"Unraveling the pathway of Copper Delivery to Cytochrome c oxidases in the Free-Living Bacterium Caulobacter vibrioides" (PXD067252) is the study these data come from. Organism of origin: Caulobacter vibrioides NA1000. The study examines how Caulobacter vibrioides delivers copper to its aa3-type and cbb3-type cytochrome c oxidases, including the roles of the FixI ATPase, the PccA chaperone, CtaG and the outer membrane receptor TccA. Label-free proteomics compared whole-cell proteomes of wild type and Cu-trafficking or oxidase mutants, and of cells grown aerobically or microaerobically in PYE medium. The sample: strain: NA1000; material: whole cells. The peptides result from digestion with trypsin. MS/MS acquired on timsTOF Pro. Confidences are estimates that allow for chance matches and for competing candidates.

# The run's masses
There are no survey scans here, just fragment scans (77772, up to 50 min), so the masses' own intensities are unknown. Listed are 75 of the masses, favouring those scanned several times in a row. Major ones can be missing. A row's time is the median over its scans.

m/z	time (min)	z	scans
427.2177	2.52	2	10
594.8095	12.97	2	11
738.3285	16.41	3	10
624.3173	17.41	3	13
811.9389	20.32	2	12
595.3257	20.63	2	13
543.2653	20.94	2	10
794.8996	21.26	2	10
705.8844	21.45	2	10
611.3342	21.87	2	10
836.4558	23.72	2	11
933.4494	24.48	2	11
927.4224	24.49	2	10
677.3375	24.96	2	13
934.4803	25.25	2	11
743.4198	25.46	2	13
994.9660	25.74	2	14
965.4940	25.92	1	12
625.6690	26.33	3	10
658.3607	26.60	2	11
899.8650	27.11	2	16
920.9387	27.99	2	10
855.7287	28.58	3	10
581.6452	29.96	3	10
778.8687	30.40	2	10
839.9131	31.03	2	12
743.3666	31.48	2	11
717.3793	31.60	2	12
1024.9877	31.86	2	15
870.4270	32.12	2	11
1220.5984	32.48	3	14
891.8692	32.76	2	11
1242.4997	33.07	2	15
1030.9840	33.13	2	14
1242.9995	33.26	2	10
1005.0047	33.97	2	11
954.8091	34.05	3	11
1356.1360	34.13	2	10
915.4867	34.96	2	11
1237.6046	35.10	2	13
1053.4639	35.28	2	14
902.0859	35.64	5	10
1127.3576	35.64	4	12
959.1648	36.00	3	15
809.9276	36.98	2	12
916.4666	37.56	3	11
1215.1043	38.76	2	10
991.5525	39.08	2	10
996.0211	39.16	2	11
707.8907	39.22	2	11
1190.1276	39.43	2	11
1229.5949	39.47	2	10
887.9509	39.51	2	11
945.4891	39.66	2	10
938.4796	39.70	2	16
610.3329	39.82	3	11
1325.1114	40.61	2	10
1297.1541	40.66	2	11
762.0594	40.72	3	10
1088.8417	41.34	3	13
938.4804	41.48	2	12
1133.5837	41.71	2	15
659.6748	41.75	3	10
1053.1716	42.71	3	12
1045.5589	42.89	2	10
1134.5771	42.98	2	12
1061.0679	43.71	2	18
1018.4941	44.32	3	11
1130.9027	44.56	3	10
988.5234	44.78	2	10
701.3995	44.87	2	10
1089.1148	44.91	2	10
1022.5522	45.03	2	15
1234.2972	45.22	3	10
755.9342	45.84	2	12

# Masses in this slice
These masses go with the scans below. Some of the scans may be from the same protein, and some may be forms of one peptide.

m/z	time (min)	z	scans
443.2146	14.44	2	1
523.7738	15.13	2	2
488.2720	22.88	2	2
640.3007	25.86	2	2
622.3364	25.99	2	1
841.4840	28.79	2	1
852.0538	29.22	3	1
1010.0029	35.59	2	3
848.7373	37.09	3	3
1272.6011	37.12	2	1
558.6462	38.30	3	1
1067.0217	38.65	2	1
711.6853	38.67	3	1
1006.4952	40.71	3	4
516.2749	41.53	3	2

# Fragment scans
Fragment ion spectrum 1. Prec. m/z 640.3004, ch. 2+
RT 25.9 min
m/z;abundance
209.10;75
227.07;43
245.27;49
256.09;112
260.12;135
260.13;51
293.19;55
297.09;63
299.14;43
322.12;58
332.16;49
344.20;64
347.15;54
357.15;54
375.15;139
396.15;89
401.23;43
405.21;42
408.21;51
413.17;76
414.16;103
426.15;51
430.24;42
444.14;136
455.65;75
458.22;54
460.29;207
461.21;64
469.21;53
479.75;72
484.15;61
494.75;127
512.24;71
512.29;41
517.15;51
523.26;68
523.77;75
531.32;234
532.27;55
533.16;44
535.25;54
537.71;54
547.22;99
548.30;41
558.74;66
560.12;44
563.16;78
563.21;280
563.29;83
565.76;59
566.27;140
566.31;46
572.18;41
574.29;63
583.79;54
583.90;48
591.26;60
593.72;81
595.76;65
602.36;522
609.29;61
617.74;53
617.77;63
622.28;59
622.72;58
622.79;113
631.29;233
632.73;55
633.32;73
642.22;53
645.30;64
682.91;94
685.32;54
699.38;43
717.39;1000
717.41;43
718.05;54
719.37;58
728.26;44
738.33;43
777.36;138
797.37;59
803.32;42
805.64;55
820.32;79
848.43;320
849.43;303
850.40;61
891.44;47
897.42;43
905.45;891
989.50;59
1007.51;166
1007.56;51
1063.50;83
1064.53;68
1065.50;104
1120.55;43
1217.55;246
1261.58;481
Labelled peaks:
460.29,y4
531.32,y5 +A
602.36,y6 +A
717.39,y7 +D
848.43,y8 +M
905.45,y9 +G
1063.50,y11 +GT
532.27,y11++
375.15,b4
563.21,b6 +GM
820.32,b9 +DAA
699.38,y7-H2O
494.75,y10-H2O++
523.26,y11-H2O++
256.09,b3-H2O
357.15,b4-H2O
414.16,b5-H2O
347.15,a4
631.29,precursor-H2O++
260.13,int TGT
Suggested sequence: DTGTGMDAATIAR, very strong

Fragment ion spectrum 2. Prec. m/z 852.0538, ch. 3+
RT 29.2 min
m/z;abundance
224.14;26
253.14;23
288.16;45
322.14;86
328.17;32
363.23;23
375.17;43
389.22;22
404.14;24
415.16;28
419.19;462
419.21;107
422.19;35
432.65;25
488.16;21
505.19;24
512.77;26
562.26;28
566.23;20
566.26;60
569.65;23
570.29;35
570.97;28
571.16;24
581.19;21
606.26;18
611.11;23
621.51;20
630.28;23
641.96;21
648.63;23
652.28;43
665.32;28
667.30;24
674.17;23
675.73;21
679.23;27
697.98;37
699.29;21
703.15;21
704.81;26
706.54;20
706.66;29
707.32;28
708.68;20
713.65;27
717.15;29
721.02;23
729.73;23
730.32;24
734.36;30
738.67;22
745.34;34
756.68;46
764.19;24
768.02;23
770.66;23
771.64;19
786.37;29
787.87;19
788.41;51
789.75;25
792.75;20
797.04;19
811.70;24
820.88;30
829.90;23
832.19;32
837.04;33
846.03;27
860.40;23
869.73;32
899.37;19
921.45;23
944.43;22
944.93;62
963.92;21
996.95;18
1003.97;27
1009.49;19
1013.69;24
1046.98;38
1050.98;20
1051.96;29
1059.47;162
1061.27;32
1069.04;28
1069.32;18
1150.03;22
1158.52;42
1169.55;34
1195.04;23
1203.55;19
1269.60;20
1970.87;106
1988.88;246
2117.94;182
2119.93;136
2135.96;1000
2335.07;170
Labelled peaks:
322.14,y3 +TAM
419.19,y4 +P
566.26,y5 +F
667.30,y6 +T
788.41,b7
512.77,b9++ +HV
1269.60,b11 +NM
786.37,b14++ +SQS
829.90,b15++ +S
944.43,b17++ +ND
1988.88,b18 +T
2135.96,b19 +F
734.36,b13-NH3++
820.88,b15-H2O++
1970.87,b18-H2O
2117.94,b19-H2O
1059.47,b19-H2O++
1158.52,b21-H2O++
846.03,precursor-H2O+++
404.14,int SSND
Suggested sequence: KPVHPNDHVNMSQSSNDTFPTAM, strong

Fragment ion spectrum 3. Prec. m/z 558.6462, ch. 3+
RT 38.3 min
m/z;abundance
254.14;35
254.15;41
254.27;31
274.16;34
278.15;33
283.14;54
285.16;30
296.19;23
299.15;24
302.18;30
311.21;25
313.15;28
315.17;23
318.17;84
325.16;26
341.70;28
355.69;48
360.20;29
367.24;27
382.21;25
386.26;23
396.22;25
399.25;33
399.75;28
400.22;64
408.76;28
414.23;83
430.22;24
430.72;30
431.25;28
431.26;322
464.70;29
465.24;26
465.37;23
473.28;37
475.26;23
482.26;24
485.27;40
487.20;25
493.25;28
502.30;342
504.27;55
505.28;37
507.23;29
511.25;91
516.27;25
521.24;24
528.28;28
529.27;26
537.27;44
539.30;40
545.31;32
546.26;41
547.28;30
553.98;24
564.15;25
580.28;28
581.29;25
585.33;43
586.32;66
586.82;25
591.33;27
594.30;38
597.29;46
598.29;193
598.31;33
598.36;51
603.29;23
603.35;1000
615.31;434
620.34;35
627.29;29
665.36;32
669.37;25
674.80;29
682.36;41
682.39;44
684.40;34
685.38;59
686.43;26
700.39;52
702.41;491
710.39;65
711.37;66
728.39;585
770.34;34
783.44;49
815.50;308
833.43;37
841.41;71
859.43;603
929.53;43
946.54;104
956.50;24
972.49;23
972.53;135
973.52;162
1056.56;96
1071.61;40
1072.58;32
Labelled peaks:
318.17,y3 +NGK
431.26,y4 +L
502.30,y5 +A
603.35,y6 +T
302.18,y6++
702.41,y7 +V
815.50,y8 +L
946.54,y9 +M
414.23,b4
528.28,b5 +N
615.31,b6 +S
728.39,b7 +L
859.43,b8 +M
430.22,b8++
972.53,b9 +L
586.82,b11++ +VT
485.27,y5-NH3
585.33,y6-H2O
586.32,y6-NH3
684.40,y7-H2O
685.38,y7-NH3
396.22,b4-H2O
511.25,b5-NH3
597.29,b6-H2O
598.29,b6-NH3
299.15,b6-H2O++
710.39,b7-H2O
711.37,b7-NH3
355.69,b7-H2O++
700.39,a7
285.16,int LNG
315.17,int NSL
Suggested sequence: KGVENSLMLVTALNGK, very strong

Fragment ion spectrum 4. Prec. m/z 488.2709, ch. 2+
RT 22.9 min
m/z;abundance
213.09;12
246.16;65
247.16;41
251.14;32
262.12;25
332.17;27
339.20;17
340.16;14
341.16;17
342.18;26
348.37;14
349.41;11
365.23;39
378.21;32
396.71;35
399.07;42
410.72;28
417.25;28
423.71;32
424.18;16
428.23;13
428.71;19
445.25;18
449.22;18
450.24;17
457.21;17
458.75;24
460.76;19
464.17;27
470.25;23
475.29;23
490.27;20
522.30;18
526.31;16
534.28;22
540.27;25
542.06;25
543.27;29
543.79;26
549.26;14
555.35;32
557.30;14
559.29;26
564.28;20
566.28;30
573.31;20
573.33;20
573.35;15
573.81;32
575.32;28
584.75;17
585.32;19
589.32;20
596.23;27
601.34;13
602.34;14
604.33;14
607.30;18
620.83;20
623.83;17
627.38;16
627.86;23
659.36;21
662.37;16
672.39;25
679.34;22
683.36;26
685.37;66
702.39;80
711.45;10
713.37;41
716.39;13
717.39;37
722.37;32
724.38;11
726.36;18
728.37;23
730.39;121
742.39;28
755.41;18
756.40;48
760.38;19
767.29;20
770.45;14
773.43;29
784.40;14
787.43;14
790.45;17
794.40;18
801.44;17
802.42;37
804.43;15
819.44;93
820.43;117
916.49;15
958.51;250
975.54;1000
Labelled peaks:
246.16,y2 +AR
575.32,y5 +SLE
722.37,y6 +F
819.44,y7 +P
601.34,b5
730.39,b6 +E
801.44,b7 +A
557.30,y5-H2O
802.42,y7-NH3
470.25,b4-H2O
713.37,b6-NH3
784.40,b7-NH3
573.35,a5
702.39,a6
975.54,precursor
Suggested sequence: RPFSLEAR, strong

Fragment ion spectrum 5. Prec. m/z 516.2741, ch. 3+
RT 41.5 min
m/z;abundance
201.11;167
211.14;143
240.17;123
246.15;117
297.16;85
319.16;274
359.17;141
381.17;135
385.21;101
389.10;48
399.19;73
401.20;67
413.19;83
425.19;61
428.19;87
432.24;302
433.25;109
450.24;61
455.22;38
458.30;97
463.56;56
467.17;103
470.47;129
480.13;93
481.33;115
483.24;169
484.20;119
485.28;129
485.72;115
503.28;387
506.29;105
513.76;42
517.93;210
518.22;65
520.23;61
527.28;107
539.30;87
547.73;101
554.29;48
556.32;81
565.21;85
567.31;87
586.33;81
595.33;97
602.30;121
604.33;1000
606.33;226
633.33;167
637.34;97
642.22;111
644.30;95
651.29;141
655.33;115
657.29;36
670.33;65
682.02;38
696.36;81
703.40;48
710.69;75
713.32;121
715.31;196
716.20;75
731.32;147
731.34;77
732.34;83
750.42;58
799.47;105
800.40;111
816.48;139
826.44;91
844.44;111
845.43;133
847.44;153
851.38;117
Labelled peaks:
319.16,y3 +N[+0.9840]GK
432.24,y4 +L
503.28,y5 +A
604.33,y6 +T
703.40,y7 +V
816.48,y8 +L
731.34,b7
844.44,b8 +L
586.33,y6-H2O
713.32,b7-H2O
401.20,int TALN[+0.9840]
Suggested sequence: GVENSLMLVTALN[+0.9840]GK, strong

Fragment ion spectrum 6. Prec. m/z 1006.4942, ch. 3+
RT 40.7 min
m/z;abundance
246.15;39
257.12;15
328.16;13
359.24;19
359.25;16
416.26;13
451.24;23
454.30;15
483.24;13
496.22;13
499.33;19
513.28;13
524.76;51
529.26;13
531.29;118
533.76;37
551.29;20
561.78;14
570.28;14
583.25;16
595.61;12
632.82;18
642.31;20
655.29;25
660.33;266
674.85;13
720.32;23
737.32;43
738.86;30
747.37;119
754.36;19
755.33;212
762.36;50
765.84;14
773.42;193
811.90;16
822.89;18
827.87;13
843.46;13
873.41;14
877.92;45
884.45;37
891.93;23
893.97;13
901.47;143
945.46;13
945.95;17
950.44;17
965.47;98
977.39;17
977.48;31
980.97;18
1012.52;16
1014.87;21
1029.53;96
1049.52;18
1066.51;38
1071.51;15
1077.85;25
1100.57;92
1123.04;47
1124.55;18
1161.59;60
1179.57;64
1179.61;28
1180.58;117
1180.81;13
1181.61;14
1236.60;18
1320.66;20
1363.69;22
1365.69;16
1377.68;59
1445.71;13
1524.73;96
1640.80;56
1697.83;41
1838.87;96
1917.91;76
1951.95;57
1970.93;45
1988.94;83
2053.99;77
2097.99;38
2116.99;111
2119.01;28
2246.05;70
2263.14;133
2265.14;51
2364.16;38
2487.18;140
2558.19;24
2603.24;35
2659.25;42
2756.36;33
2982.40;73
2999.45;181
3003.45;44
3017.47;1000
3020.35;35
Labelled peaks:
246.15,y2 +AR
359.24,y3 +I
416.26,y4 +G
531.29,y5 +N[+0.9840]
660.33,y6 +E
773.42,y7 +I
901.47,y8 +Q
451.24,y8++
1029.53,y9 +Q
1100.57,y10 +A
1320.66,y12 +GY
1377.68,y13 +G
1524.73,y14 +F
1838.87,y17 +GQE
1951.95,y18 +L
2263.14,y21 +PLT
2364.16,y22 +T
583.25,b5
755.33,b7 +AT
965.47,b9 +PL
483.24,b9++
1066.51,b10 +T
533.76,b10++
1179.61,b11 +L
1236.60,b12 +G
747.37,b14++ +QE
1640.80,b15 +F
1697.83,b16 +G
877.92,b17++ +G
1917.91,b18 +Y
1988.94,b19 +A
2116.99,b20 +Q
1123.04,b21++ +Q
1179.57,b22++ +I
2487.18,b23 +E
2659.25,b25 +N[+0.9840]G
642.31,y6-H2O
884.45,y8-NH3
1012.52,y9-NH3
754.36,y14-NH3++
737.32,b7-H2O
524.76,b10-H2O++
1161.59,b11-H2O
738.86,b14-NH3++
811.90,b15-H2O++
950.44,b18-H2O++
1970.93,b19-H2O
3017.47,precursor
257.12,int QQ
Suggested sequence: THTQDATPLTLGQEFGGYAQQIEN[+0.9840]GIAR, very strong

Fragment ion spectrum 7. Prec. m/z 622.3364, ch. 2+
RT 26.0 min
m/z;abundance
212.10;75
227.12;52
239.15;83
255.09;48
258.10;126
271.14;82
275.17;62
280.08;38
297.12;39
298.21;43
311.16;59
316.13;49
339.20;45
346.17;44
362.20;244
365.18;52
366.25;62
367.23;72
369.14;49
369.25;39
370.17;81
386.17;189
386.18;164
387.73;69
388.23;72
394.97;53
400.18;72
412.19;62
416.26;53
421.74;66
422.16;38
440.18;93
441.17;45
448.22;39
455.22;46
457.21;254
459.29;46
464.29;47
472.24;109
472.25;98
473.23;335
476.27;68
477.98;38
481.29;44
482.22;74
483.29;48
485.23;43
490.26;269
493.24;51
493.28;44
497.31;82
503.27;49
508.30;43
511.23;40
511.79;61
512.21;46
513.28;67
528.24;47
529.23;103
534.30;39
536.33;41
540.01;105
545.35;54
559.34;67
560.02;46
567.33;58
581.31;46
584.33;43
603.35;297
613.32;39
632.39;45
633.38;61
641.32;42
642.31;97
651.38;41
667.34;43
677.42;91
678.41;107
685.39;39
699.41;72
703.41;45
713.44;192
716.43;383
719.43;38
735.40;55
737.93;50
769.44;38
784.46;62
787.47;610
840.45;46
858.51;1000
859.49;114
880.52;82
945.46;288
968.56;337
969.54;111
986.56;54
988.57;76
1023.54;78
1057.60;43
Labelled peaks:
275.17,y2 +QK
362.20,y3 +S
490.26,y4 +Q
603.35,y5 +L
716.43,y6 +L
787.47,y7 +A
858.51,y8 +A
986.56,y9 +Q
1057.60,y10 +A
258.10,b3 +DAA
386.17,b4 +Q
457.21,b5 +A
528.24,b6 +A
641.32,b7 +L
472.25,y4-H2O
473.23,y4-NH3
699.41,y6-NH3
968.56,y9-H2O
969.54,y9-NH3
369.14,b4-NH3
440.18,b5-NH3
613.32,precursor-H2O++
298.21,int ALL
Suggested sequence: DAAQAALLQSQK, very strong

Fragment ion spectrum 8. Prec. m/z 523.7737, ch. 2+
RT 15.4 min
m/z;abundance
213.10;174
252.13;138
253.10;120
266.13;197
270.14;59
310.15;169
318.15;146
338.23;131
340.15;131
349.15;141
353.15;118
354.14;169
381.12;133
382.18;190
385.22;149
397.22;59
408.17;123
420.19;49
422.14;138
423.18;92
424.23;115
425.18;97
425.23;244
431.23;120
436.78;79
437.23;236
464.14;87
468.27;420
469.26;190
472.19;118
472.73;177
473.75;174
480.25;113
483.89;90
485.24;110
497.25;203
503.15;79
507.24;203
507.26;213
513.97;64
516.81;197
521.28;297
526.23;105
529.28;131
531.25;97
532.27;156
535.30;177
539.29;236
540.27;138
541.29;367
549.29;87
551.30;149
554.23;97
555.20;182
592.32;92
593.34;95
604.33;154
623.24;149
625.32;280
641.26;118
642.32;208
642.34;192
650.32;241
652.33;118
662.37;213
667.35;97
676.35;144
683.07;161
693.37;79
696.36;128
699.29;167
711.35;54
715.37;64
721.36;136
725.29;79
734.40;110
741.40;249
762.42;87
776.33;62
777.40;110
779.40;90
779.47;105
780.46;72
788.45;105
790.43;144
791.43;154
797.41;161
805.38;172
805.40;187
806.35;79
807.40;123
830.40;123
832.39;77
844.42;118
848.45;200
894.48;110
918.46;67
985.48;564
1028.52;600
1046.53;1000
Labelled peaks:
213.10,y2 +GH
397.22,y4 +AL
539.29,y6 +AA
676.35,y7 +H
777.40,y8 +T
848.45,y9 +A
270.14,b3 +TPA
650.32,b7
721.36,b8 +A
437.23,b10-H2O++
693.37,a8
1046.53,precursor
Suggested sequence: TPATHAAALGH, moderate

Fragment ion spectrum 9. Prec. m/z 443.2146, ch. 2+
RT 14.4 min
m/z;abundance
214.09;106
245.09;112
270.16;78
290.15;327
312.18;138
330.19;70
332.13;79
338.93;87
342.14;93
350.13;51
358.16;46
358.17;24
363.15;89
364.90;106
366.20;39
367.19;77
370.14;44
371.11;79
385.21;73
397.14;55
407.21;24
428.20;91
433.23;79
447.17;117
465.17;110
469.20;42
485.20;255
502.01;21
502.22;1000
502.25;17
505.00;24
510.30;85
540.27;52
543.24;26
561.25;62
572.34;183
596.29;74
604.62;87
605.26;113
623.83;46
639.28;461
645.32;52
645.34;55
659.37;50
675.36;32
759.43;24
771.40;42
Labelled peaks:
290.15,y2 +DR
502.22,y4 +PD
639.28,y5 +H
596.29,b5
485.20,y4-NH3
366.20,b3-H2O
465.17,int HPDD
Suggested sequence: FVHPDDR, strong

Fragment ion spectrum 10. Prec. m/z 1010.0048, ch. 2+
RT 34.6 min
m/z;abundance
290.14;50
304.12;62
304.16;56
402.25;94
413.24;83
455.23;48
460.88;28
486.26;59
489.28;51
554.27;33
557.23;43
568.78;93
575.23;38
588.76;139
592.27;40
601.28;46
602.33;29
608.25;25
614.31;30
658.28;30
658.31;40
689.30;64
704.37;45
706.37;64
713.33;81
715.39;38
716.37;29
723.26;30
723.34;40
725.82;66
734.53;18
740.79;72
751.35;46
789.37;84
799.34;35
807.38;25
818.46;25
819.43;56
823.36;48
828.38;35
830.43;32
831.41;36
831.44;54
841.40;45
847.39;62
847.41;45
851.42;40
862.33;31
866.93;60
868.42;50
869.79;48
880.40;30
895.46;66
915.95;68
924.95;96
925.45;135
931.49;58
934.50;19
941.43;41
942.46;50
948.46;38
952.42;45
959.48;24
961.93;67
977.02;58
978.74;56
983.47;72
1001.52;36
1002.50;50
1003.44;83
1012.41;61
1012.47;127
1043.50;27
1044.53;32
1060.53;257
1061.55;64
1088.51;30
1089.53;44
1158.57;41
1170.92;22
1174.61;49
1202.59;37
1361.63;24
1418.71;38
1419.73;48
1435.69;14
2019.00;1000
Labelled peaks:
402.25,y3 +QVR
489.28,y4 +S
704.37,y6 +TN
931.49,y8 +LN
1060.53,y9 +E
1418.71,y13
924.95,y17++
486.26,b5
601.28,b6 +D
658.31,b7 +G
959.48,b10 +STI
1088.51,b11 +E
1043.50,y9-NH3
915.95,y17-H2O++
828.38,b9-H2O
2019.00,precursor
925.45,y17++ iso1
Suggested sequence: AVSLDDGSTIELNTNSQVR, very strong

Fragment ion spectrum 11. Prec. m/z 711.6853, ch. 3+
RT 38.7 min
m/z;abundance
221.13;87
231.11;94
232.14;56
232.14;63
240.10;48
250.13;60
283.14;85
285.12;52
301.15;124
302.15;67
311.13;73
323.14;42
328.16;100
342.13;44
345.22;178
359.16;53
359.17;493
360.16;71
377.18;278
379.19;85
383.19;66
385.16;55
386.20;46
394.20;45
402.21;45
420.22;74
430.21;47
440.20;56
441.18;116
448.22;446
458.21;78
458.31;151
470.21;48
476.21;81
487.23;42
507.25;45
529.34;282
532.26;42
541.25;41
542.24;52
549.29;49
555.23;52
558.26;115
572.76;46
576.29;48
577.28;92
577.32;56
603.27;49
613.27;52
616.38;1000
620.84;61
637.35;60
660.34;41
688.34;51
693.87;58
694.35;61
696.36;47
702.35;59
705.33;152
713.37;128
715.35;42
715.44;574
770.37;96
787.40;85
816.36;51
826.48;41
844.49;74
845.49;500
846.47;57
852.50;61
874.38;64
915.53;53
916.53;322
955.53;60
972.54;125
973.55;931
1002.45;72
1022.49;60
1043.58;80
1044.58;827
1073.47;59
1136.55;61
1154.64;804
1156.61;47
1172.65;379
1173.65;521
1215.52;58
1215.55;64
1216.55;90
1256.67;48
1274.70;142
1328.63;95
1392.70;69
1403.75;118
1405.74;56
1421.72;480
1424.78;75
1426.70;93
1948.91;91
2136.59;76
Labelled peaks:
232.14,y2 +GR
476.21,y4 +ED
613.27,y5 +H
874.38,y8 +GGF
1002.45,y9 +Q
1073.47,y10 +A
572.76,y11++ +A
1215.55,y12 +A
1328.63,y13 +L
1948.91,y19
458.21,y4-H2O
1022.49,y20-H2O++
541.25,b6-H2O
688.34,b7-H2O
787.40,b8-H2O
1216.55,y12 iso1
Suggested sequence: AIETGSFVLAAAQGGFHEDGR, strong
Probably mixed in: FTQAGAEVSALLGR, 2+, precursor 710.39. Ions: y3 345.22, b3 377.18, b4 448.22, y4 458.31, y5 529.34, y6 616.38, b7 705.33, y7 715.44, y8 844.49, y9 915.53, y10 972.54, y11 1043.58

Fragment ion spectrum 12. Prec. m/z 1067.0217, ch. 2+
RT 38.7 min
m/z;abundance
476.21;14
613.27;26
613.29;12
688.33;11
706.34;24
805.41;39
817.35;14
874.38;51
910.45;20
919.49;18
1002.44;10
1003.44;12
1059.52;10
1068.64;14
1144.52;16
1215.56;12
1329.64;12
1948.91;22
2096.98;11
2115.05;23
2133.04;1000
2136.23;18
The same neutral mass as scan 11, in a different charge state and at about the same time. The peaks in common include that scan's y4, y5, y8, y9, y12 and y19.
Labelled peaks:
476.21,y4
613.27,y5 +H
817.35,y7 +GF
874.38,y8 +G
1002.44,y9 +Q
1144.52,y11 +AA
1215.56,y12 +A
910.45,y18++
1948.91,y19 +E
706.34,b7
805.41,b8 +V
688.33,b7-H2O
2133.04,precursor
1003.44,y9 iso1
Suggested sequence: AIETGSFVLAAAQGGFHEDGR, very strong

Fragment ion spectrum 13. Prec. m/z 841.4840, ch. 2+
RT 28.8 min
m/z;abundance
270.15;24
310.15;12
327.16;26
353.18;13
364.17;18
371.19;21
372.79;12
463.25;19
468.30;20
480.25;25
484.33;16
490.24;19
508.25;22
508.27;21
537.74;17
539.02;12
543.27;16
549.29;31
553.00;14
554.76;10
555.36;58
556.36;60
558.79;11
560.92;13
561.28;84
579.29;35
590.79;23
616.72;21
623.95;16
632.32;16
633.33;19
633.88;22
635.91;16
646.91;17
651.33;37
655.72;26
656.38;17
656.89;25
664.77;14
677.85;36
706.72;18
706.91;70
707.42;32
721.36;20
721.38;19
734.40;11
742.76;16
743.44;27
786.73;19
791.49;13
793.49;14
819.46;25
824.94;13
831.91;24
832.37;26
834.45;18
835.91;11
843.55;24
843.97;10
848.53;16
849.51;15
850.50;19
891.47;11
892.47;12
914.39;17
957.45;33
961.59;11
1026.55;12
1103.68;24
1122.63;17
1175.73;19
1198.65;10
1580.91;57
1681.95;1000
Labelled peaks:
484.33,y4
555.36,y5 +A
791.49,y7 +HV
961.59,y9 +LG
1103.68,y11 +AA
656.38,y13++ +HA
706.91,y14++ +T
1580.91,y16 +PA
270.15,b3 +TPA
371.19,b4 +T
508.25,b5 +H
579.29,b6 +A
834.45,b9 +AAL
891.47,b10 +G
1198.65,b13 +HVA
353.18,b4-H2O
490.24,b5-H2O
561.28,b6-H2O
632.32,b7-H2O
1681.95,precursor
656.89,y13++ iso1
Suggested sequence: TPATHAAALGHVAPLVR, very strong

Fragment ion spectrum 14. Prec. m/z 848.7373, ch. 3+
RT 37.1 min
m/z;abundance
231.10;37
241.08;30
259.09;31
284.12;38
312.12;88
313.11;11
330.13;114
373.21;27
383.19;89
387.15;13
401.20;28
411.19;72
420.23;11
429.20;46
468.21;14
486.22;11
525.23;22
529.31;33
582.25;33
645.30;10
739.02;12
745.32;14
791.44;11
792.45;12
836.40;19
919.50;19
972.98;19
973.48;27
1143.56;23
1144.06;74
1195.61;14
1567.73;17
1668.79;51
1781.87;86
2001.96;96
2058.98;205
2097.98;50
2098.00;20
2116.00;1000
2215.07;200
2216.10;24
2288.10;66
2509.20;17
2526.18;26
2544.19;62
Labelled peaks:
373.21,y3 +PEK
529.31,y4 +R
791.44,y6 +YV
919.50,y7 +Q
1195.61,y9 +FE
1567.73,y12 +NEE
1668.79,y13 +T
1781.87,y14 +L
972.98,y15++ +Y
2001.96,y16 +G
2058.98,y17 +G
2116.00,y18 +G
2215.07,y19 +V
1143.56,y20++ +A
259.09,b2 +EE
330.13,b3 +A
429.20,b4 +V
486.22,b5 +G
2097.98,y18-H2O
241.08,b2-H2O
312.12,b3-H2O
411.19,b4-H2O
468.21,b5-H2O
525.23,b6-H2O
582.25,b7-H2O
745.32,b8-H2O
231.10,a2
401.20,a4
2544.19,precursor
Suggested sequence: EEAVGGGYLTNEEFEQYVRPEK, very strong

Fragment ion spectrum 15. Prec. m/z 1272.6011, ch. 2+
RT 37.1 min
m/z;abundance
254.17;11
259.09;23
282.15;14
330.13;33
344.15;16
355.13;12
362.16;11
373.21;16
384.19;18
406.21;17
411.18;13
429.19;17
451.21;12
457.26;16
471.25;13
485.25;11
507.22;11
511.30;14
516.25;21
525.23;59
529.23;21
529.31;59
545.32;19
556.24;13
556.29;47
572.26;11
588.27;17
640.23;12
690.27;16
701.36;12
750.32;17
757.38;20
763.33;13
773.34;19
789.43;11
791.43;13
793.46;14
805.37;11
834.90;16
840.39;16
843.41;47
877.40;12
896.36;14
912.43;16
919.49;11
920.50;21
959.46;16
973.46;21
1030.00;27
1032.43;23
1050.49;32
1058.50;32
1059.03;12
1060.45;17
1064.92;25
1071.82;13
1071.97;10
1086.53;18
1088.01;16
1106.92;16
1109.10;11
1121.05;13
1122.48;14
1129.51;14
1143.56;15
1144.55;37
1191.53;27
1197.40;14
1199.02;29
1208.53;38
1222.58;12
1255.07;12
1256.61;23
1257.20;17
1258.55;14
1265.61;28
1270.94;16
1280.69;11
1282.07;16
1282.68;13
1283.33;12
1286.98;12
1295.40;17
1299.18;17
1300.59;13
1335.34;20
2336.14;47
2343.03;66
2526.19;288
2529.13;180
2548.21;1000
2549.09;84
The same neutral mass as scan 14, at another charge and at about the same time. Shared peaks include that scan's b2, b3, b4, y3, y4, y6, y7 and y20++.
Labelled peaks:
373.21,y3 +PEK
529.31,y4 +R
791.43,y6 +YV
919.49,y7 +Q
834.90,y13++
1030.00,y17++
1058.50,y18++ +G
1143.56,y20++ +AV
259.09,b2 +EE
330.13,b3 +A
429.19,b4 +V
763.33,b8
511.30,y4-H2O
411.18,b4-H2O
525.23,b6-H2O
959.46,b10-H2O
Suggested sequence: EEAVGGGYLTNEEFEQYVRPEK, strong

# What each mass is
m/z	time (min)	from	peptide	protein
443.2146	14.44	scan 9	FVHPDDR	histidine kinase (A0A0H3CBZ2)
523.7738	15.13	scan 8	TPATHAAALGH (uncertain)	Carbon-nitrogen hydrolase family protein (A0A0H3C805), if the peptide is right
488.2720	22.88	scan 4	RPFSLEAR	histidine kinase (A0A0H3CBZ2)
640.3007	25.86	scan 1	DTGTGMDAATIAR	histidine kinase (A0A0H3CBZ2)
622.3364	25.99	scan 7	DAAQAALLQSQK	histidine kinase (A0A0H3CBZ2)
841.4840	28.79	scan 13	TPATHAAALGHVAPLVR	Carbon-nitrogen hydrolase family protein (A0A0H3C805)
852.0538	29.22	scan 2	KPVHPNDHVNMSQSSNDTFPTAM	fumC
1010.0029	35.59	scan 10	AVSLDDGSTIELNTNSQVR	FecR family protein (A0A0H3CBH1)
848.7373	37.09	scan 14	EEAVGGGYLTNEEFEQYVRPEK	fumC
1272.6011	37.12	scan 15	EEAVGGGYLTNEEFEQYVRPEK	fumC
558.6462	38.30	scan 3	KGVENSLMLVTALNGK	fumC
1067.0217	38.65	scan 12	AIETGSFVLAAAQGGFHEDGR	Carbon-nitrogen hydrolase family protein (A0A0H3C805)
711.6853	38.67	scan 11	AIETGSFVLAAAQGGFHEDGR	Carbon-nitrogen hydrolase family protein (A0A0H3C805)
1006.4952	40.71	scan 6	THTQDATPLTLGQEFGGYAQQIEN[+0.9840]GIAR	fumC
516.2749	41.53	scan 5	GVENSLMLVTALN[+0.9840]GK	fumC

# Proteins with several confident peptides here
- Scans 1, 4, 7 and 9: 4 peptides of histidine kinase (CCNA_02967, A0A0H3CBZ2). These scans cover residues 204-210, 351-358, 422-433 and 597-609 of its 799 residues.
- Scans 2, 3, 5, 6, 14 and 15: 5 peptides of Fumarate hydratase class II (fumC, Q9A6I5). These scans cover residues 126-148, 187-214, 400-415 and 437-458 of its 463 residues.
- Scans 11, 12 and 13: 2 peptides of Carbon-nitrogen hydrolase family protein (CCNA_00871, A0A0H3C805). These scans cover residues 16-32 and 208-228 of its 283 residues. Scan 8 may belong here too.